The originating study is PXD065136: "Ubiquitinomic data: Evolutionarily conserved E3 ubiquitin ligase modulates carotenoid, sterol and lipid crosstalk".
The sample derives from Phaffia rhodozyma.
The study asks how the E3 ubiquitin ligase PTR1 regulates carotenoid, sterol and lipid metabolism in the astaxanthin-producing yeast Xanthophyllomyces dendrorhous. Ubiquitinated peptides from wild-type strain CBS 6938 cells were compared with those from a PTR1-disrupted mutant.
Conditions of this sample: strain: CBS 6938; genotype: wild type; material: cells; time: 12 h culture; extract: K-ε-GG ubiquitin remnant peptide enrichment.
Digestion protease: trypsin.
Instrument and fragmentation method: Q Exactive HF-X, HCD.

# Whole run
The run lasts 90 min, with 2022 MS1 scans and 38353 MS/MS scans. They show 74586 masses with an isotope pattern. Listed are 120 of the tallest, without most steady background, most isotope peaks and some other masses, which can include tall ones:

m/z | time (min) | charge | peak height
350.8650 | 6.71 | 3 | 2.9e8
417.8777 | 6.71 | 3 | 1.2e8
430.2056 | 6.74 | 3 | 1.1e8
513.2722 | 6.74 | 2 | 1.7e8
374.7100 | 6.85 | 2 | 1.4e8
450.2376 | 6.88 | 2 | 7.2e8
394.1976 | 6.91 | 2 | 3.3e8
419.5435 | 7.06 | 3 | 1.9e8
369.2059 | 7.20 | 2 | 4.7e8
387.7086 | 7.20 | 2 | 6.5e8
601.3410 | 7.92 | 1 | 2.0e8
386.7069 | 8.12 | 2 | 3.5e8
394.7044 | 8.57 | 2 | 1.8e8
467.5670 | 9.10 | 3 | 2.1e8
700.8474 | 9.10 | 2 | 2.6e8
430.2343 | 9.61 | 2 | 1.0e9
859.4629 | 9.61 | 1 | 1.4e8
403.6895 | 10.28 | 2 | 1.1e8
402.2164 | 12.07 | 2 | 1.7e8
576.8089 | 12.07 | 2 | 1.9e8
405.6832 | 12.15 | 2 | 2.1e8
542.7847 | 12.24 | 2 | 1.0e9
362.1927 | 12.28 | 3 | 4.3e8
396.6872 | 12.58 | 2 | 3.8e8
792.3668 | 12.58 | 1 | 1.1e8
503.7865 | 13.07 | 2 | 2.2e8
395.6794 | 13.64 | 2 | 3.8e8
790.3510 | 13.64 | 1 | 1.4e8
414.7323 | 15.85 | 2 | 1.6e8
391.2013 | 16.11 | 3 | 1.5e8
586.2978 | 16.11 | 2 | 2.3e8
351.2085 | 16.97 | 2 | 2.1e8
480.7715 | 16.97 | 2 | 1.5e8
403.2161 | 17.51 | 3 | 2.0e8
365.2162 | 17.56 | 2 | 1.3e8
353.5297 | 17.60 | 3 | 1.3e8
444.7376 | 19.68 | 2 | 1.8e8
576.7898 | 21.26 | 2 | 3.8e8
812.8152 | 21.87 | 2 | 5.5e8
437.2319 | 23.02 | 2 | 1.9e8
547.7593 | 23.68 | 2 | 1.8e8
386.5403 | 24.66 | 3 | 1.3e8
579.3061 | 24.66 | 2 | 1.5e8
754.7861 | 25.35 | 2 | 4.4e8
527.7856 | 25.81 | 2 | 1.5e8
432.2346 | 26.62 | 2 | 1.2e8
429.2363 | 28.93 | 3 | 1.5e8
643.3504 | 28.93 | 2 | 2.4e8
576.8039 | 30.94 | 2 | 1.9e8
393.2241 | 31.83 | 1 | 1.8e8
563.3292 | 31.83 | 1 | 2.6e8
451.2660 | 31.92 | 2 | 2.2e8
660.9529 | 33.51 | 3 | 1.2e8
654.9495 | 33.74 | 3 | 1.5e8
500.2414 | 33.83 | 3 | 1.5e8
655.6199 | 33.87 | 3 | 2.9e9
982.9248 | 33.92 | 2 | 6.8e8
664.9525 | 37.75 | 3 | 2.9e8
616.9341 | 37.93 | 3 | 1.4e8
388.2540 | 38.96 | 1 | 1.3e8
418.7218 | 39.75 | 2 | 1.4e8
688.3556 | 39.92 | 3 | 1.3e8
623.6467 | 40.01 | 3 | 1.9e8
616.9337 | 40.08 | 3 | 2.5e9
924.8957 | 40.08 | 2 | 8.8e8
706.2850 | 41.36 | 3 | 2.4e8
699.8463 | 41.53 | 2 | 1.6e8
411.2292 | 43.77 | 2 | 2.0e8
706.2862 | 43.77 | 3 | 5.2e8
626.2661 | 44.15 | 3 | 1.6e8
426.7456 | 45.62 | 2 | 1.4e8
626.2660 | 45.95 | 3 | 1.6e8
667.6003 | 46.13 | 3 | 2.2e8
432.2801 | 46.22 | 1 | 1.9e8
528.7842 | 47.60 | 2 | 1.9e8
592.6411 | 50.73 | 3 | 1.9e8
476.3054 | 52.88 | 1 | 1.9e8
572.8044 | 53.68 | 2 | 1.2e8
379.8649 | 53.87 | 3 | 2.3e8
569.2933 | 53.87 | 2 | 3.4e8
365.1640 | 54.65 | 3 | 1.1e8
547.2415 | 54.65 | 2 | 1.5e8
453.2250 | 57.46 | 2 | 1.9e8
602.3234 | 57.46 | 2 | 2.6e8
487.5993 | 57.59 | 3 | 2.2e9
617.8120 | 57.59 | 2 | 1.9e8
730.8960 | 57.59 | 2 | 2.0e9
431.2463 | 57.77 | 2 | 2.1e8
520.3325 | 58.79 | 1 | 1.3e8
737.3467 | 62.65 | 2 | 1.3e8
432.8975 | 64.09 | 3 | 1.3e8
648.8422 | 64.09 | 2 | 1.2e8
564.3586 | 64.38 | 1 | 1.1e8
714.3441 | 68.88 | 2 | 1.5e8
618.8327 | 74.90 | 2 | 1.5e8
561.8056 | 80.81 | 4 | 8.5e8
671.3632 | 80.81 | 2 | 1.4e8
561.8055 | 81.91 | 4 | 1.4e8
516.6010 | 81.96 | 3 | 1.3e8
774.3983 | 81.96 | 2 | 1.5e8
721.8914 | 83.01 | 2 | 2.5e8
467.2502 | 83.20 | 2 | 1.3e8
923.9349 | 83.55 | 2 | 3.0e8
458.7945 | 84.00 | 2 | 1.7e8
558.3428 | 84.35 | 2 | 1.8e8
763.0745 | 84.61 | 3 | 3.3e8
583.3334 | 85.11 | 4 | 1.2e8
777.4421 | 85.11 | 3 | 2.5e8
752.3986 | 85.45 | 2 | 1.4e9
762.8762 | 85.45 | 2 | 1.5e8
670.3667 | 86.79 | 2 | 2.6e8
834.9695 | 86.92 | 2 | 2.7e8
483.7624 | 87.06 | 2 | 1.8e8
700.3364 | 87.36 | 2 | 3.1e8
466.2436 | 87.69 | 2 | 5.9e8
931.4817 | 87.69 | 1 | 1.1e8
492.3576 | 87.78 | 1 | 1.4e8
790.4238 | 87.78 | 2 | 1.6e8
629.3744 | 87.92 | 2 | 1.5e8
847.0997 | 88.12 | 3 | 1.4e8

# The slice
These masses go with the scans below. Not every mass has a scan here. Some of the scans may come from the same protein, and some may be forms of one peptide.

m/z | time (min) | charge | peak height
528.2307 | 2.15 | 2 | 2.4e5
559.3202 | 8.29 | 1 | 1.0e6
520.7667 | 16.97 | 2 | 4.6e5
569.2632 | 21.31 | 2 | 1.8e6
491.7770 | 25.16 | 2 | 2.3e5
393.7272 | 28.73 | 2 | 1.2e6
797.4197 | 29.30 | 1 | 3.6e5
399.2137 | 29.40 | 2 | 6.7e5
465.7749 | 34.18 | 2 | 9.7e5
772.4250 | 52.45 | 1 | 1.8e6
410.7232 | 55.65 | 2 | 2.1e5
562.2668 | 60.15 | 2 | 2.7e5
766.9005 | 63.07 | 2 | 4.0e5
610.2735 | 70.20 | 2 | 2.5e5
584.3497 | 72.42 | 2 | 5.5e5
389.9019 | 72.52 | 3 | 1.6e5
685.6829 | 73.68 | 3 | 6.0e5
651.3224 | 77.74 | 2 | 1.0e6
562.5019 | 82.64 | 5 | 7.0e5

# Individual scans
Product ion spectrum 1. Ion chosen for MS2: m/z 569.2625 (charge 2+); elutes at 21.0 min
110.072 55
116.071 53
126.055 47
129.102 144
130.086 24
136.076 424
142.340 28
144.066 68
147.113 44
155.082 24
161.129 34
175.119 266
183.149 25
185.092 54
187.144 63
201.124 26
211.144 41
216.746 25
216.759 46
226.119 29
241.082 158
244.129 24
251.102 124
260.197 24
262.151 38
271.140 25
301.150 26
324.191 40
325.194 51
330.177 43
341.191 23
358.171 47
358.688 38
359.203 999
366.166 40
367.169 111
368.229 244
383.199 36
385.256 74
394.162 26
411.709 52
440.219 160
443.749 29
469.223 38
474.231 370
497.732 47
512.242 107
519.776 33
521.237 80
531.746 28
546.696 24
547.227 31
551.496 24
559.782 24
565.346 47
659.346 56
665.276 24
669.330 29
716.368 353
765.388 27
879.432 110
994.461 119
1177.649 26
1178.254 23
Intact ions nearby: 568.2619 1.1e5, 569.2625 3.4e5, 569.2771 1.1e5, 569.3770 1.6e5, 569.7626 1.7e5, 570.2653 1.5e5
Ions assigned: y1 = 175.119; y2 = 262.151; y3 = 359.203; y4 = 474.231; y5 = 716.368; y5^2 = 358.688; y6 = 879.432; y6^2 = 440.219; y7 = 994.461; y7^2 = 497.732; b1 = 144.066; y3-18 = 341.191; b2-18 = 241.082; a1 = 116.071; a3 = 394.162; int PS = 185.092; int K[GG]D-28 = 330.177; int K[GG]D = 358.171; int DYK[GG] = 521.237; immonium Y = 136.076
Likeliest peptide: [Acetyl]-TDYK[GG]DPSR (prob. 99%)
Source protein: Amino acid transporter, transmembrane (A0A0F7SJB5, Phaffia rhodozyma)

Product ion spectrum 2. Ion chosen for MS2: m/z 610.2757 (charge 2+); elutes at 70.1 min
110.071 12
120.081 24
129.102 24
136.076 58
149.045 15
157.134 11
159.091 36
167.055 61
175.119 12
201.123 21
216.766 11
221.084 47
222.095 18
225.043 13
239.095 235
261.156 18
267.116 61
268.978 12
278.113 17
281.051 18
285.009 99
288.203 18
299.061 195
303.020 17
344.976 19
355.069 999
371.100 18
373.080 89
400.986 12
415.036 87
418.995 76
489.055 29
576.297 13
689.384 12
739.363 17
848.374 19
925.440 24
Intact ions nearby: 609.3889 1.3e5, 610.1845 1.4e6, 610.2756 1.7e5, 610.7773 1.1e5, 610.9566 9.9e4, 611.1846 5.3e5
Ions assigned: y2 = 261.156; y5 = 576.297; y6 = 739.363; y7 = 925.440; y1-18 = 129.102; a2 = 267.116; immonium Y = 136.076; immonium W = 159.091
Likeliest peptide: MYWYDTVNK (prob. 90%)
Source protein: Spliceosomal protein FBP11/Splicing factor PRP40 (A0A0F7SSH0, Phaffia rhodozyma)

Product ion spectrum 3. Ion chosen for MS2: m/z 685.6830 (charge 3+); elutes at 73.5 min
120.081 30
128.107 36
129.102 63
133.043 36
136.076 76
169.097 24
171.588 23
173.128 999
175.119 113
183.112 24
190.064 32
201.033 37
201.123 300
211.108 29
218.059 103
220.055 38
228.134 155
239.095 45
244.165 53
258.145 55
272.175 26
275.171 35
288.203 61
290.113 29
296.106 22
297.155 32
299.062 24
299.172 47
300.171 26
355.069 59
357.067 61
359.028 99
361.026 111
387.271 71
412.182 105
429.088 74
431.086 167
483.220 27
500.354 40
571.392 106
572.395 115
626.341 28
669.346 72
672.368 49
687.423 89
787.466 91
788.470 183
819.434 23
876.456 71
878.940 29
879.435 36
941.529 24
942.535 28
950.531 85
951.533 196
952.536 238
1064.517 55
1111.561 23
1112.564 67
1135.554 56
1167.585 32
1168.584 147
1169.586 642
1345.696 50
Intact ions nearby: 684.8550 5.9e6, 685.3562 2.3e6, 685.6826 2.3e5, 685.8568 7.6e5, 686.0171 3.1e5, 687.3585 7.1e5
Ions assigned: y2 = 244.165; y5 = 672.368; y6 = 819.434; y7 = 876.456; y9 = 1064.517; y10 = 1135.554; y12 = 1345.696; y16^2 = 878.940; b2 = 228.134; b3 = 299.172; y1-18 = 129.102; b2-17 = 211.108; immonium F = 120.081; y16^2 M+1 = 879.435
Likeliest peptide: LNAPAQDPIAGMGFGK[GG]EPK (prob. 85%)
Source protein: Amino acid transporter, transmembrane (A0A0F7SJB5, Phaffia rhodozyma)
Another precursor seems to contribute: TVGC[Carbamidomethyl]YTDAIVLR (2+), giving y1 = 175.119; b2 = 201.123; b3 = 258.145; y2 = 288.203; y3 = 387.271; y4 = 500.354; y5 = 571.392; y7 = 787.466; y8 = 950.531; y10 = 1167.585

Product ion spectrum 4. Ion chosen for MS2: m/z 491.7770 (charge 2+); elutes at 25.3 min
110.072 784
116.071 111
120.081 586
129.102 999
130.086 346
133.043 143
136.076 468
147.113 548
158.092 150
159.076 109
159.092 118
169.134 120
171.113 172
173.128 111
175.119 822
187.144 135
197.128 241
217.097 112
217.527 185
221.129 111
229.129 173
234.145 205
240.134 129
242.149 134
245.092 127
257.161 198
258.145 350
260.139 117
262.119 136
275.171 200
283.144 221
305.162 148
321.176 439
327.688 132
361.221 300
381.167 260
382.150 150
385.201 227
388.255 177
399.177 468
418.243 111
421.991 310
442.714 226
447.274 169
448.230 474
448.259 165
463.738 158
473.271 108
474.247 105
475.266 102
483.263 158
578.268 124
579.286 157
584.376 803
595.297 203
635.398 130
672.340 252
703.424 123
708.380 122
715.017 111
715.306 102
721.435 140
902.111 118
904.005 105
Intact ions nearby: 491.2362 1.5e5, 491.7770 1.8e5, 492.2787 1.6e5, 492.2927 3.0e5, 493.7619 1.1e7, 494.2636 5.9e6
Ions assigned: y1 = 147.113; y2 = 275.171; y3 = 388.255; y5 = 584.376; y6 = 721.435; y6^2 = 361.221; y7^2 = 418.243; b2 = 262.119; b3 = 399.177; b5 = 595.297; b6 = 708.380; y1-18 = 129.102; y1-17 = 130.086; y2-18 = 257.161; y2-17 = 258.145; b2-17 = 245.092; b3-18 = 381.167; b3-17 = 382.150; b5-17 = 578.268; parent-17^2 = 483.263; int HPVI = 447.274; int NHPV = 448.230; immonium H = 110.072; immonium F = 120.081
Likeliest peptide: FNHPVIQK (prob. 99%)
Source protein: Aldo/keto reductase family proteins (A0A0F7SQ73, Phaffia rhodozyma)

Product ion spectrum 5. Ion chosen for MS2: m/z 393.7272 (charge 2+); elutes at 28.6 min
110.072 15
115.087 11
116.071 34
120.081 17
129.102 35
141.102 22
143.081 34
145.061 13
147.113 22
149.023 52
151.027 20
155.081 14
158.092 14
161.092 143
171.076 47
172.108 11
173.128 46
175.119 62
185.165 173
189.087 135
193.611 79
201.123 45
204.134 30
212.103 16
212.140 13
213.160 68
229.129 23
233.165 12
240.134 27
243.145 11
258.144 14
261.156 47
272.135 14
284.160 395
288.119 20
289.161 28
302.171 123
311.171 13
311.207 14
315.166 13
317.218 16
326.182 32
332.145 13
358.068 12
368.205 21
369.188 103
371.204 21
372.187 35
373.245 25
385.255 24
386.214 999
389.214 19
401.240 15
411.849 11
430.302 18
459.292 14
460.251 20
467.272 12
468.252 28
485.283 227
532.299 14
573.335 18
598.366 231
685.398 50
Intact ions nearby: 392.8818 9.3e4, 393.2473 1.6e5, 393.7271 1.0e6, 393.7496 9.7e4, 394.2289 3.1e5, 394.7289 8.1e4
Ions assigned: y1 = 175.119; y3 = 289.161; y4 = 386.214; y4^2 = 193.611; y5 = 485.283; y5^2 = 243.145; y6 = 598.366; y7 = 685.398; b2 = 189.087; b3 = 302.171; b4 = 401.240; y1-17 = 158.092; y3-17 = 272.135; y4-18 = 368.205; y4-17 = 369.188; y5-17 = 468.252; b2-18 = 171.076; b3-18 = 284.160; a2 = 161.092; a4 = 373.245; int PG = 155.081; int SL-28 = 173.128; int LV-28 = 185.165; int SL = 201.123; int PGG = 212.103; int LV = 213.160; int VPGG = 311.171
Likeliest peptide: TSLVPGGR (prob. 99%)
Source protein: Pre-mRNA-splicing factor RSE1 (A0A0F7SUP8, Phaffia rhodozyma)

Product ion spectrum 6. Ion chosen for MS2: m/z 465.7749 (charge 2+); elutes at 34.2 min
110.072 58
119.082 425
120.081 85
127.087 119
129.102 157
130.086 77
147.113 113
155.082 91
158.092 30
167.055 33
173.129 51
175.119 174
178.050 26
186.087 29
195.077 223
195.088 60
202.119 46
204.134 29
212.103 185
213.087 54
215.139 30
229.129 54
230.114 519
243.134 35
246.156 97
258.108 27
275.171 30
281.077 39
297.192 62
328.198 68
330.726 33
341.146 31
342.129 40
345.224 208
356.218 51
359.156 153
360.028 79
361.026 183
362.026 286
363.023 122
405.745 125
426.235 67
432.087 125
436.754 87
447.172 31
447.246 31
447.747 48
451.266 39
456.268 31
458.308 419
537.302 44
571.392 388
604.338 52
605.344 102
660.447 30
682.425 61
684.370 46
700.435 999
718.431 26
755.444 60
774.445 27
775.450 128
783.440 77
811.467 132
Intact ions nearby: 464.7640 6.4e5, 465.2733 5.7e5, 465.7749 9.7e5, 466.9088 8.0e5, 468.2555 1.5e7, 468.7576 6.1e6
Ions assigned: y1 = 175.119; y2 = 246.156; y3 = 345.224; y4 = 458.308; y5 = 571.392; y6 = 700.435; b2 = 230.114; b3 = 359.156; y1-17 = 158.092; y2-17 = 229.129; y3-17 = 328.198; y6-18 = 682.425; y7-17 = 811.467; y7-18^2 = 405.745; b2-18 = 212.103; b2-17 = 213.087; b3-18 = 341.146; b3-17 = 342.129; a2 = 202.119; parent-18^2 = 456.268; int EI-28 = 215.139; int EI = 243.134; int QE = 258.108; int EII = 356.218
Likeliest peptide: TQEIIVAR as its M+1 isotope (prob. 99%)
Source protein: Pre-mRNA-splicing factor RSE1 (A0A0F7SUP8, Phaffia rhodozyma)

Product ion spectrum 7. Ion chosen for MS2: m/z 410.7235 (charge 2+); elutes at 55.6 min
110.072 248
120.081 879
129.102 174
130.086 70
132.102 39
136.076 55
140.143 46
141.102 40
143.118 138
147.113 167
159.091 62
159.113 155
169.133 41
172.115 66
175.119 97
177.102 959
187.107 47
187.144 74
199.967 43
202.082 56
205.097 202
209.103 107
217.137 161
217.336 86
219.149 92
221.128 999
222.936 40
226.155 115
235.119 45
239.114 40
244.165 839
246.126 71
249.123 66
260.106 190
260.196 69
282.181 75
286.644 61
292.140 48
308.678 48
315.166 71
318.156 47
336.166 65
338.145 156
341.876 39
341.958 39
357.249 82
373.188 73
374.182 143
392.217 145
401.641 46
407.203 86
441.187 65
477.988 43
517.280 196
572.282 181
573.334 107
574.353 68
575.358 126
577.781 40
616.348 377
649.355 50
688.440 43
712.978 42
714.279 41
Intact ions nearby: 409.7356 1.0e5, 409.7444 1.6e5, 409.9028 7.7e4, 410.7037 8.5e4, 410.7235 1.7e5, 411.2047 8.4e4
Ions assigned: y1 = 147.113; y2 = 244.165; y3 = 357.249; y4 = 517.280; y5 = 616.348; y5^2 = 308.678; b2 = 205.097; y1-18 = 129.102; y1-17 = 130.086; y2-18 = 226.155; a2 = 177.102; int VC[Carbamidomethyl] = 260.106; int VC[Carbamidomethyl]I = 373.188; immonium F = 120.081
Likeliest peptide: GFVC[Carbamidomethyl]IPK (prob. 99%)
Source protein: Aldo/keto reductase family proteins (A0A0F7SQ73, Phaffia rhodozyma)

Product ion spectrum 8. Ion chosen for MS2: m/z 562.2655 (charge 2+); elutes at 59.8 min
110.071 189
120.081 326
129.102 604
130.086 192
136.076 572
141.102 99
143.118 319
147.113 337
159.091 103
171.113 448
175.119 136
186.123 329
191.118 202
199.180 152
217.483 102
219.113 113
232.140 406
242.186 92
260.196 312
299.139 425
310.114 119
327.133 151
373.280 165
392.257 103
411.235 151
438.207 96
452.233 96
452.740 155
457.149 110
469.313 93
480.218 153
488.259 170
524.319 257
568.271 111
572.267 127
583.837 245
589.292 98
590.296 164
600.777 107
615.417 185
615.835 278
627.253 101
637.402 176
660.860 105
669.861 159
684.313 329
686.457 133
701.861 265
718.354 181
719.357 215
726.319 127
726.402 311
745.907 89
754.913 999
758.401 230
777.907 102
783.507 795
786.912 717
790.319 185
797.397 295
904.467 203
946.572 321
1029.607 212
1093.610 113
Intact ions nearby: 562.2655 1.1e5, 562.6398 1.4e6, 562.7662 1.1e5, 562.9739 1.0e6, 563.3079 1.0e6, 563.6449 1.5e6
Ions assigned: y1 = 175.119; y6 = 684.313; y7 = 797.397; b2 = 327.133; a2 = 299.139; immonium Y = 136.076
Likeliest peptide: YYIGSAMYR (prob. 90%)
Source protein: RNA export factor NXT1 (A0A0F7SHL6, Phaffia rhodozyma)

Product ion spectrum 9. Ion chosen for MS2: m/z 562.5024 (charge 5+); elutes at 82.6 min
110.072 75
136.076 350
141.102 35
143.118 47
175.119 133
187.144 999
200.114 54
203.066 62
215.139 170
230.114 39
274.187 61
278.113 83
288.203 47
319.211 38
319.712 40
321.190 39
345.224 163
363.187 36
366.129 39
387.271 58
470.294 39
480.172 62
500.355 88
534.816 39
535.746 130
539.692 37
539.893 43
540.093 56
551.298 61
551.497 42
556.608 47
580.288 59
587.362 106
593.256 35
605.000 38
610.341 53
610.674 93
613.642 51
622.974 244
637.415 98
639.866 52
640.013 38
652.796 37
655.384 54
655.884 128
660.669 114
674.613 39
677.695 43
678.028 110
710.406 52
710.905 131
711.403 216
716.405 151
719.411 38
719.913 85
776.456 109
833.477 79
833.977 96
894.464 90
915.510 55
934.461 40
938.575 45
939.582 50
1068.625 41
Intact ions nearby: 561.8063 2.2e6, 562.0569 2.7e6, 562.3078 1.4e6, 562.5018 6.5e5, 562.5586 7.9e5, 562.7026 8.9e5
Ions assigned: no assignments
Likeliest peptide: no peptide assigned

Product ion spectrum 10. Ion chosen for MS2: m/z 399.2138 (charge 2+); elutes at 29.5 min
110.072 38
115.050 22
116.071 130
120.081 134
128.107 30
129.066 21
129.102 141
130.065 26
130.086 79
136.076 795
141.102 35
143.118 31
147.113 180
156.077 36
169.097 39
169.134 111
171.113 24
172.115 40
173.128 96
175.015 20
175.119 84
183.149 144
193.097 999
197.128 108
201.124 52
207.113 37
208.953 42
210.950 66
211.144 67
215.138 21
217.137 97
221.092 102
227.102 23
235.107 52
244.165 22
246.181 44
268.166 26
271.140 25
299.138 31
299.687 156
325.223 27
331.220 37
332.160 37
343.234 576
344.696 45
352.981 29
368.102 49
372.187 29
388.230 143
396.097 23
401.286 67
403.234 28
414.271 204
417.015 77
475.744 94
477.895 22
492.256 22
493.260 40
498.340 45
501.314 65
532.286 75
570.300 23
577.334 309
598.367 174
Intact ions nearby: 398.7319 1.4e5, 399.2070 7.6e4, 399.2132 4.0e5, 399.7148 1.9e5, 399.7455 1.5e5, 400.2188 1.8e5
Ions assigned: y1 = 147.113; y2 = 246.181; y3 = 343.234; y4 = 414.271; y5 = 577.334; b2 = 221.092; y1-18 = 129.102; y1-17 = 130.086; y3-18 = 325.223; a2 = 193.097; int AP-28 = 141.102; int AP = 169.097; int PV-28 = 169.134; int PV = 197.128; int YA-28 = 207.113; int YA = 235.107; int APV = 268.166; int YAP = 332.160; immonium Y = 136.076
Likeliest peptide: GYYAPVK (prob. 98%)
Source protein: Pre-mRNA-splicing factor RSE1 (A0A0F7SUP8, Phaffia rhodozyma)

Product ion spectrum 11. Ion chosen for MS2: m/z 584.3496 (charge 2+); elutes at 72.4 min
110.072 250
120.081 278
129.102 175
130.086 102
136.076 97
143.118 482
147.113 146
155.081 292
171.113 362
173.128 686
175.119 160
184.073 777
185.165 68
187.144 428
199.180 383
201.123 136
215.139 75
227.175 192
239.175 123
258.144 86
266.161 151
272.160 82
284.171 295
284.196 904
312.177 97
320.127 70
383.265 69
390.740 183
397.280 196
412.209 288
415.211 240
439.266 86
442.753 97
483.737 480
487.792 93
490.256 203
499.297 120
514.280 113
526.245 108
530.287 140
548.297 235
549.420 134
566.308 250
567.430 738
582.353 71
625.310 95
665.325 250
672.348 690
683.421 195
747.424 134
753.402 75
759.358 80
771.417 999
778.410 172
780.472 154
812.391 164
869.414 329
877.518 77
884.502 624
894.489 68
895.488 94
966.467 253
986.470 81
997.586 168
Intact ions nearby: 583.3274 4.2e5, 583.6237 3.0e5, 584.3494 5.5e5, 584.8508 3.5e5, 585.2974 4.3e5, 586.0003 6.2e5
Ions assigned: y1 = 147.113; y2 = 284.171; y3 = 415.211; y4 = 514.280; y6 = 672.348; y7 = 771.417; y8 = 884.502; y8^2 = 442.753; y9 = 997.586; y9^2 = 499.297; b2 = 171.113; b3 = 284.196; b4 = 397.280; y1-18 = 129.102; y1-17 = 130.086; y2-18 = 266.161; y7-18 = 753.402; a2 = 143.118; int VSA = 258.144; immonium H = 110.072
Likeliest peptide: GIIIVSAVMHK (prob. 99%)
Source protein: Pre-mRNA-splicing factor RSE1 (A0A0F7SUP8, Phaffia rhodozyma)

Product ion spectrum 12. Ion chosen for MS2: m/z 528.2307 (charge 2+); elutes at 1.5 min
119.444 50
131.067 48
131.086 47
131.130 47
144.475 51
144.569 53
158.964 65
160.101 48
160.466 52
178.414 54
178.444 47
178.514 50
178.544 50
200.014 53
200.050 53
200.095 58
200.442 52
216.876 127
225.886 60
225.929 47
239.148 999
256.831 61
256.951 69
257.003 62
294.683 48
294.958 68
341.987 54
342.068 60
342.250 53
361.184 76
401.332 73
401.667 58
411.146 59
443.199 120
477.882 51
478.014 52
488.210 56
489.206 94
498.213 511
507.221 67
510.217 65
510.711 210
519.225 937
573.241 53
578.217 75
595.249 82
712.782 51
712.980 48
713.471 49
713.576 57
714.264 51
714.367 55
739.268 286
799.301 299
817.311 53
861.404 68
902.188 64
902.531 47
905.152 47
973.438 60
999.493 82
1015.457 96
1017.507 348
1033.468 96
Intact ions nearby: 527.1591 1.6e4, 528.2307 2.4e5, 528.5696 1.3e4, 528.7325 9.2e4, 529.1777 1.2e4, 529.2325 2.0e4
Ions assigned: no assignments
Likeliest peptide: none found

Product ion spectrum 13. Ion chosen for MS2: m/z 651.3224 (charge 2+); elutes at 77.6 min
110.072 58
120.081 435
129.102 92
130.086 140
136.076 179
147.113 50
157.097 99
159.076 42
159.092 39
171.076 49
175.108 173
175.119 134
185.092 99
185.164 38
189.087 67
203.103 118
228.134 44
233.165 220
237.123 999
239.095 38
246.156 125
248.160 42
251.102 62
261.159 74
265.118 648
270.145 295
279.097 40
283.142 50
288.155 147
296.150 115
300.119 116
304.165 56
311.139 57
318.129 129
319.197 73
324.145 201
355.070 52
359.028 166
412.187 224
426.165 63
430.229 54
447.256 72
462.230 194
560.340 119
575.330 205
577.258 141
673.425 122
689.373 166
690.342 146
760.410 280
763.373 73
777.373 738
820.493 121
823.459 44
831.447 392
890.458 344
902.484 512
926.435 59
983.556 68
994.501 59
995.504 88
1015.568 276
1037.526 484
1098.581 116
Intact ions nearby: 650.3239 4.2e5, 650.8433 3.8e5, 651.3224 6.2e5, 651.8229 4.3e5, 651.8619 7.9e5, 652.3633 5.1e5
Ions assigned: y1 = 175.119; y2 = 246.156; y4 = 462.230; y5 = 577.258; y6 = 690.342; y7 = 777.373; y8 = 890.458; y9 = 1037.526; b2 = 265.118; b3 = 412.187; a2 = 237.123; int FI-28 = 233.165; int FI = 261.159; int YF-28 = 283.142; int YF = 311.139; immonium F = 120.081; immonium Y = 136.076
Likeliest peptide: TYFISLDSEAR (prob. 99%)
Source protein: RNA export factor NXT1 (A0A0F7SHL6, Phaffia rhodozyma)
Another precursor seems to contribute: TTDYFIIQATK (2+), giving y1 = 147.113; b2 = 203.103; y2 = 248.160; b3 = 318.129; y3 = 319.197; y4 = 447.256; y5 = 560.340; y6 = 673.425; y7 = 820.493; y8 = 983.556; y9 = 1098.581

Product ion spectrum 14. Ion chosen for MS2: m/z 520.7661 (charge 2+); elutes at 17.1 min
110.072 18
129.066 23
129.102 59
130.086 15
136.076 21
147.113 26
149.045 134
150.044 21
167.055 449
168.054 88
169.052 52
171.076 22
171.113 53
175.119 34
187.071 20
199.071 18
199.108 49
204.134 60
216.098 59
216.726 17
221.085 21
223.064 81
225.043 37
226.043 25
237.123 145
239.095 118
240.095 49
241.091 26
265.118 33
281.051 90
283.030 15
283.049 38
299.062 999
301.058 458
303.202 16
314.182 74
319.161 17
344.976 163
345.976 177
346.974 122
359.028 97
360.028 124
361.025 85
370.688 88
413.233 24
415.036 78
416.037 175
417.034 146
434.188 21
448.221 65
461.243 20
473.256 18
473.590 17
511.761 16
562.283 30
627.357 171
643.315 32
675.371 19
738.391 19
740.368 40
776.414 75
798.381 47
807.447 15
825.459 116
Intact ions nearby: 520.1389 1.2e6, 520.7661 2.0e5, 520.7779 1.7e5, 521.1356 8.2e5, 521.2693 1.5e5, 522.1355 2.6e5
Ions assigned: y1 = 147.113; y2 = 204.134; y3 = 319.161; y4 = 434.188; y5 = 562.283; y6 = 675.371; y7 = 776.414; b2 = 265.118; y1-18 = 129.102; y1-17 = 130.086; b4-18 = 461.243; a2 = 237.123; parent-18^2 = 511.761; immonium Y = 136.076
Likeliest peptide: TYTLKDDGK (prob. 90%)
Source protein: Pre-mRNA-splicing factor RSE1 (A0A0F7SUP8, Phaffia rhodozyma)

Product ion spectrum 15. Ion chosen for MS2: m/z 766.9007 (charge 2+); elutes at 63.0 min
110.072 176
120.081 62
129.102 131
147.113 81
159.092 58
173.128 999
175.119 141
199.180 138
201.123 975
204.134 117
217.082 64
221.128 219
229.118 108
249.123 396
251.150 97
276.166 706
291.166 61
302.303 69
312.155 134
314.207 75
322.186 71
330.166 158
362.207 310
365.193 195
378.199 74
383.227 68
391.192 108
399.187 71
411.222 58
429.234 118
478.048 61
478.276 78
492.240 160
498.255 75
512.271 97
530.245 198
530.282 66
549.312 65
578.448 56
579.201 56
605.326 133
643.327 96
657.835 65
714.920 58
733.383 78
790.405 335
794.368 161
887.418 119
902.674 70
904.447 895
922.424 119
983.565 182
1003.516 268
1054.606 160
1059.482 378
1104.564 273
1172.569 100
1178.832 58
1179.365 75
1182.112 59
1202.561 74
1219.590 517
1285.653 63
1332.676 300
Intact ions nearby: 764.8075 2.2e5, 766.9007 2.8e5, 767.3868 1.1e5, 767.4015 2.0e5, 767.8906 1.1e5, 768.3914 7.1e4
Ions assigned: y1 = 175.119; y2 = 276.166; y3 = 391.192; y4 = 492.240; y5 = 605.326; y6 = 733.383; y7 = 790.405; y8 = 904.447; y9 = 1003.516; y10 = 1104.564; y11 = 1219.590; y12 = 1332.676; b2 = 201.123; b3 = 314.207; b4 = 429.234; b5 = 530.282; y8-17 = 887.418; y11-17 = 1202.561; y12-18^2 = 657.835; b4-18 = 411.222; b5-18 = 512.271; a2 = 173.128; int DT = 217.082; int ID = 229.118; int IDT-18 = 312.155; int IDT = 330.166
Likeliest peptide: TVIDTVNGQLTDTR (prob. 99%)
Source protein: Pre-mRNA-splicing factor RSE1 (A0A0F7SUP8, Phaffia rhodozyma)

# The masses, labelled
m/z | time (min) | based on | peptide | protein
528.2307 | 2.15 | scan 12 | unassigned | -
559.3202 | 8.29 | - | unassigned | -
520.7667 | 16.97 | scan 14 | TYTLKDDGK | Pre-mRNA-splicing factor RSE1 (A0A0F7SUP8)
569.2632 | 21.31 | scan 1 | [Acetyl]-TDYK[GG]DPSR | Amino acid transporter, transmembrane (A0A0F7SJB5)
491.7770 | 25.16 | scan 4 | FNHPVIQK | Aldo/keto reductase family proteins (A0A0F7SQ73)
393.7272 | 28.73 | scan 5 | TSLVPGGR | Pre-mRNA-splicing factor RSE1 (A0A0F7SUP8)
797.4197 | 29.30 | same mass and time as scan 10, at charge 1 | GYYAPVK | Pre-mRNA-splicing factor RSE1 (A0A0F7SUP8)
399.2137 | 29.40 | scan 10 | GYYAPVK | Pre-mRNA-splicing factor RSE1 (A0A0F7SUP8)
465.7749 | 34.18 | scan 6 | TQEIIVAR as its M+1 isotope | Pre-mRNA-splicing factor RSE1 (A0A0F7SUP8)
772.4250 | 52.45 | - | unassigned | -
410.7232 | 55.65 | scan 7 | GFVC[Carbamidomethyl]IPK | Aldo/keto reductase family proteins (A0A0F7SQ73)
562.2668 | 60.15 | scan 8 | YYIGSAMYR | RNA export factor NXT1 (A0A0F7SHL6)
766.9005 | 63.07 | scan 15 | TVIDTVNGQLTDTR | Pre-mRNA-splicing factor RSE1 (A0A0F7SUP8)
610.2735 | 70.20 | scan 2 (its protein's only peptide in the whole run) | MYWYDTVNK | Spliceosomal protein FBP11/Splicing factor PRP40 (A0A0F7SSH0) (rests on one peptide)
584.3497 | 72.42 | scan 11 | GIIIVSAVMHK | Pre-mRNA-splicing factor RSE1 (A0A0F7SUP8)
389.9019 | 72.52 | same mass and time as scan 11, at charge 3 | GIIIVSAVMHK | Pre-mRNA-splicing factor RSE1 (A0A0F7SUP8)
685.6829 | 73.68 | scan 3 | LNAPAQDPIAGMGFGK[GG]EPK | Amino acid transporter, transmembrane (A0A0F7SJB5)
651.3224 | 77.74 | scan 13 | TYFISLDSEAR | RNA export factor NXT1 (A0A0F7SHL6)
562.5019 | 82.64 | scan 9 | unassigned | -

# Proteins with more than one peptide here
- Scans 1 and 3: 2 peptides of Amino acid transporter, transmembrane (A0A0F7SJB5, Phaffia rhodozyma). These scans cover residues 2-28 of its 482 residues.
- Scans 4 and 7: 2 peptides of Aldo/keto reductase family proteins (A0A0F7SQ73, Phaffia rhodozyma). These scans cover residues 212-219 and 240-246 of its 434 residues.
- Scans 5, 6, 10, 11, 14 and 15: 6 peptides of Pre-mRNA-splicing factor RSE1 (A0A0F7SUP8, Phaffia rhodozyma). These scans cover residues 34-41, 298-308, 692-705, 928-936, 1108-1115 and 1166-1172 of its 1218 residues.
- Scans 8 and 13: 2 peptides of RNA export factor NXT1 (A0A0F7SHL6, Phaffia rhodozyma). These scans cover residues 20-30 and 163-171 of its 174 residues.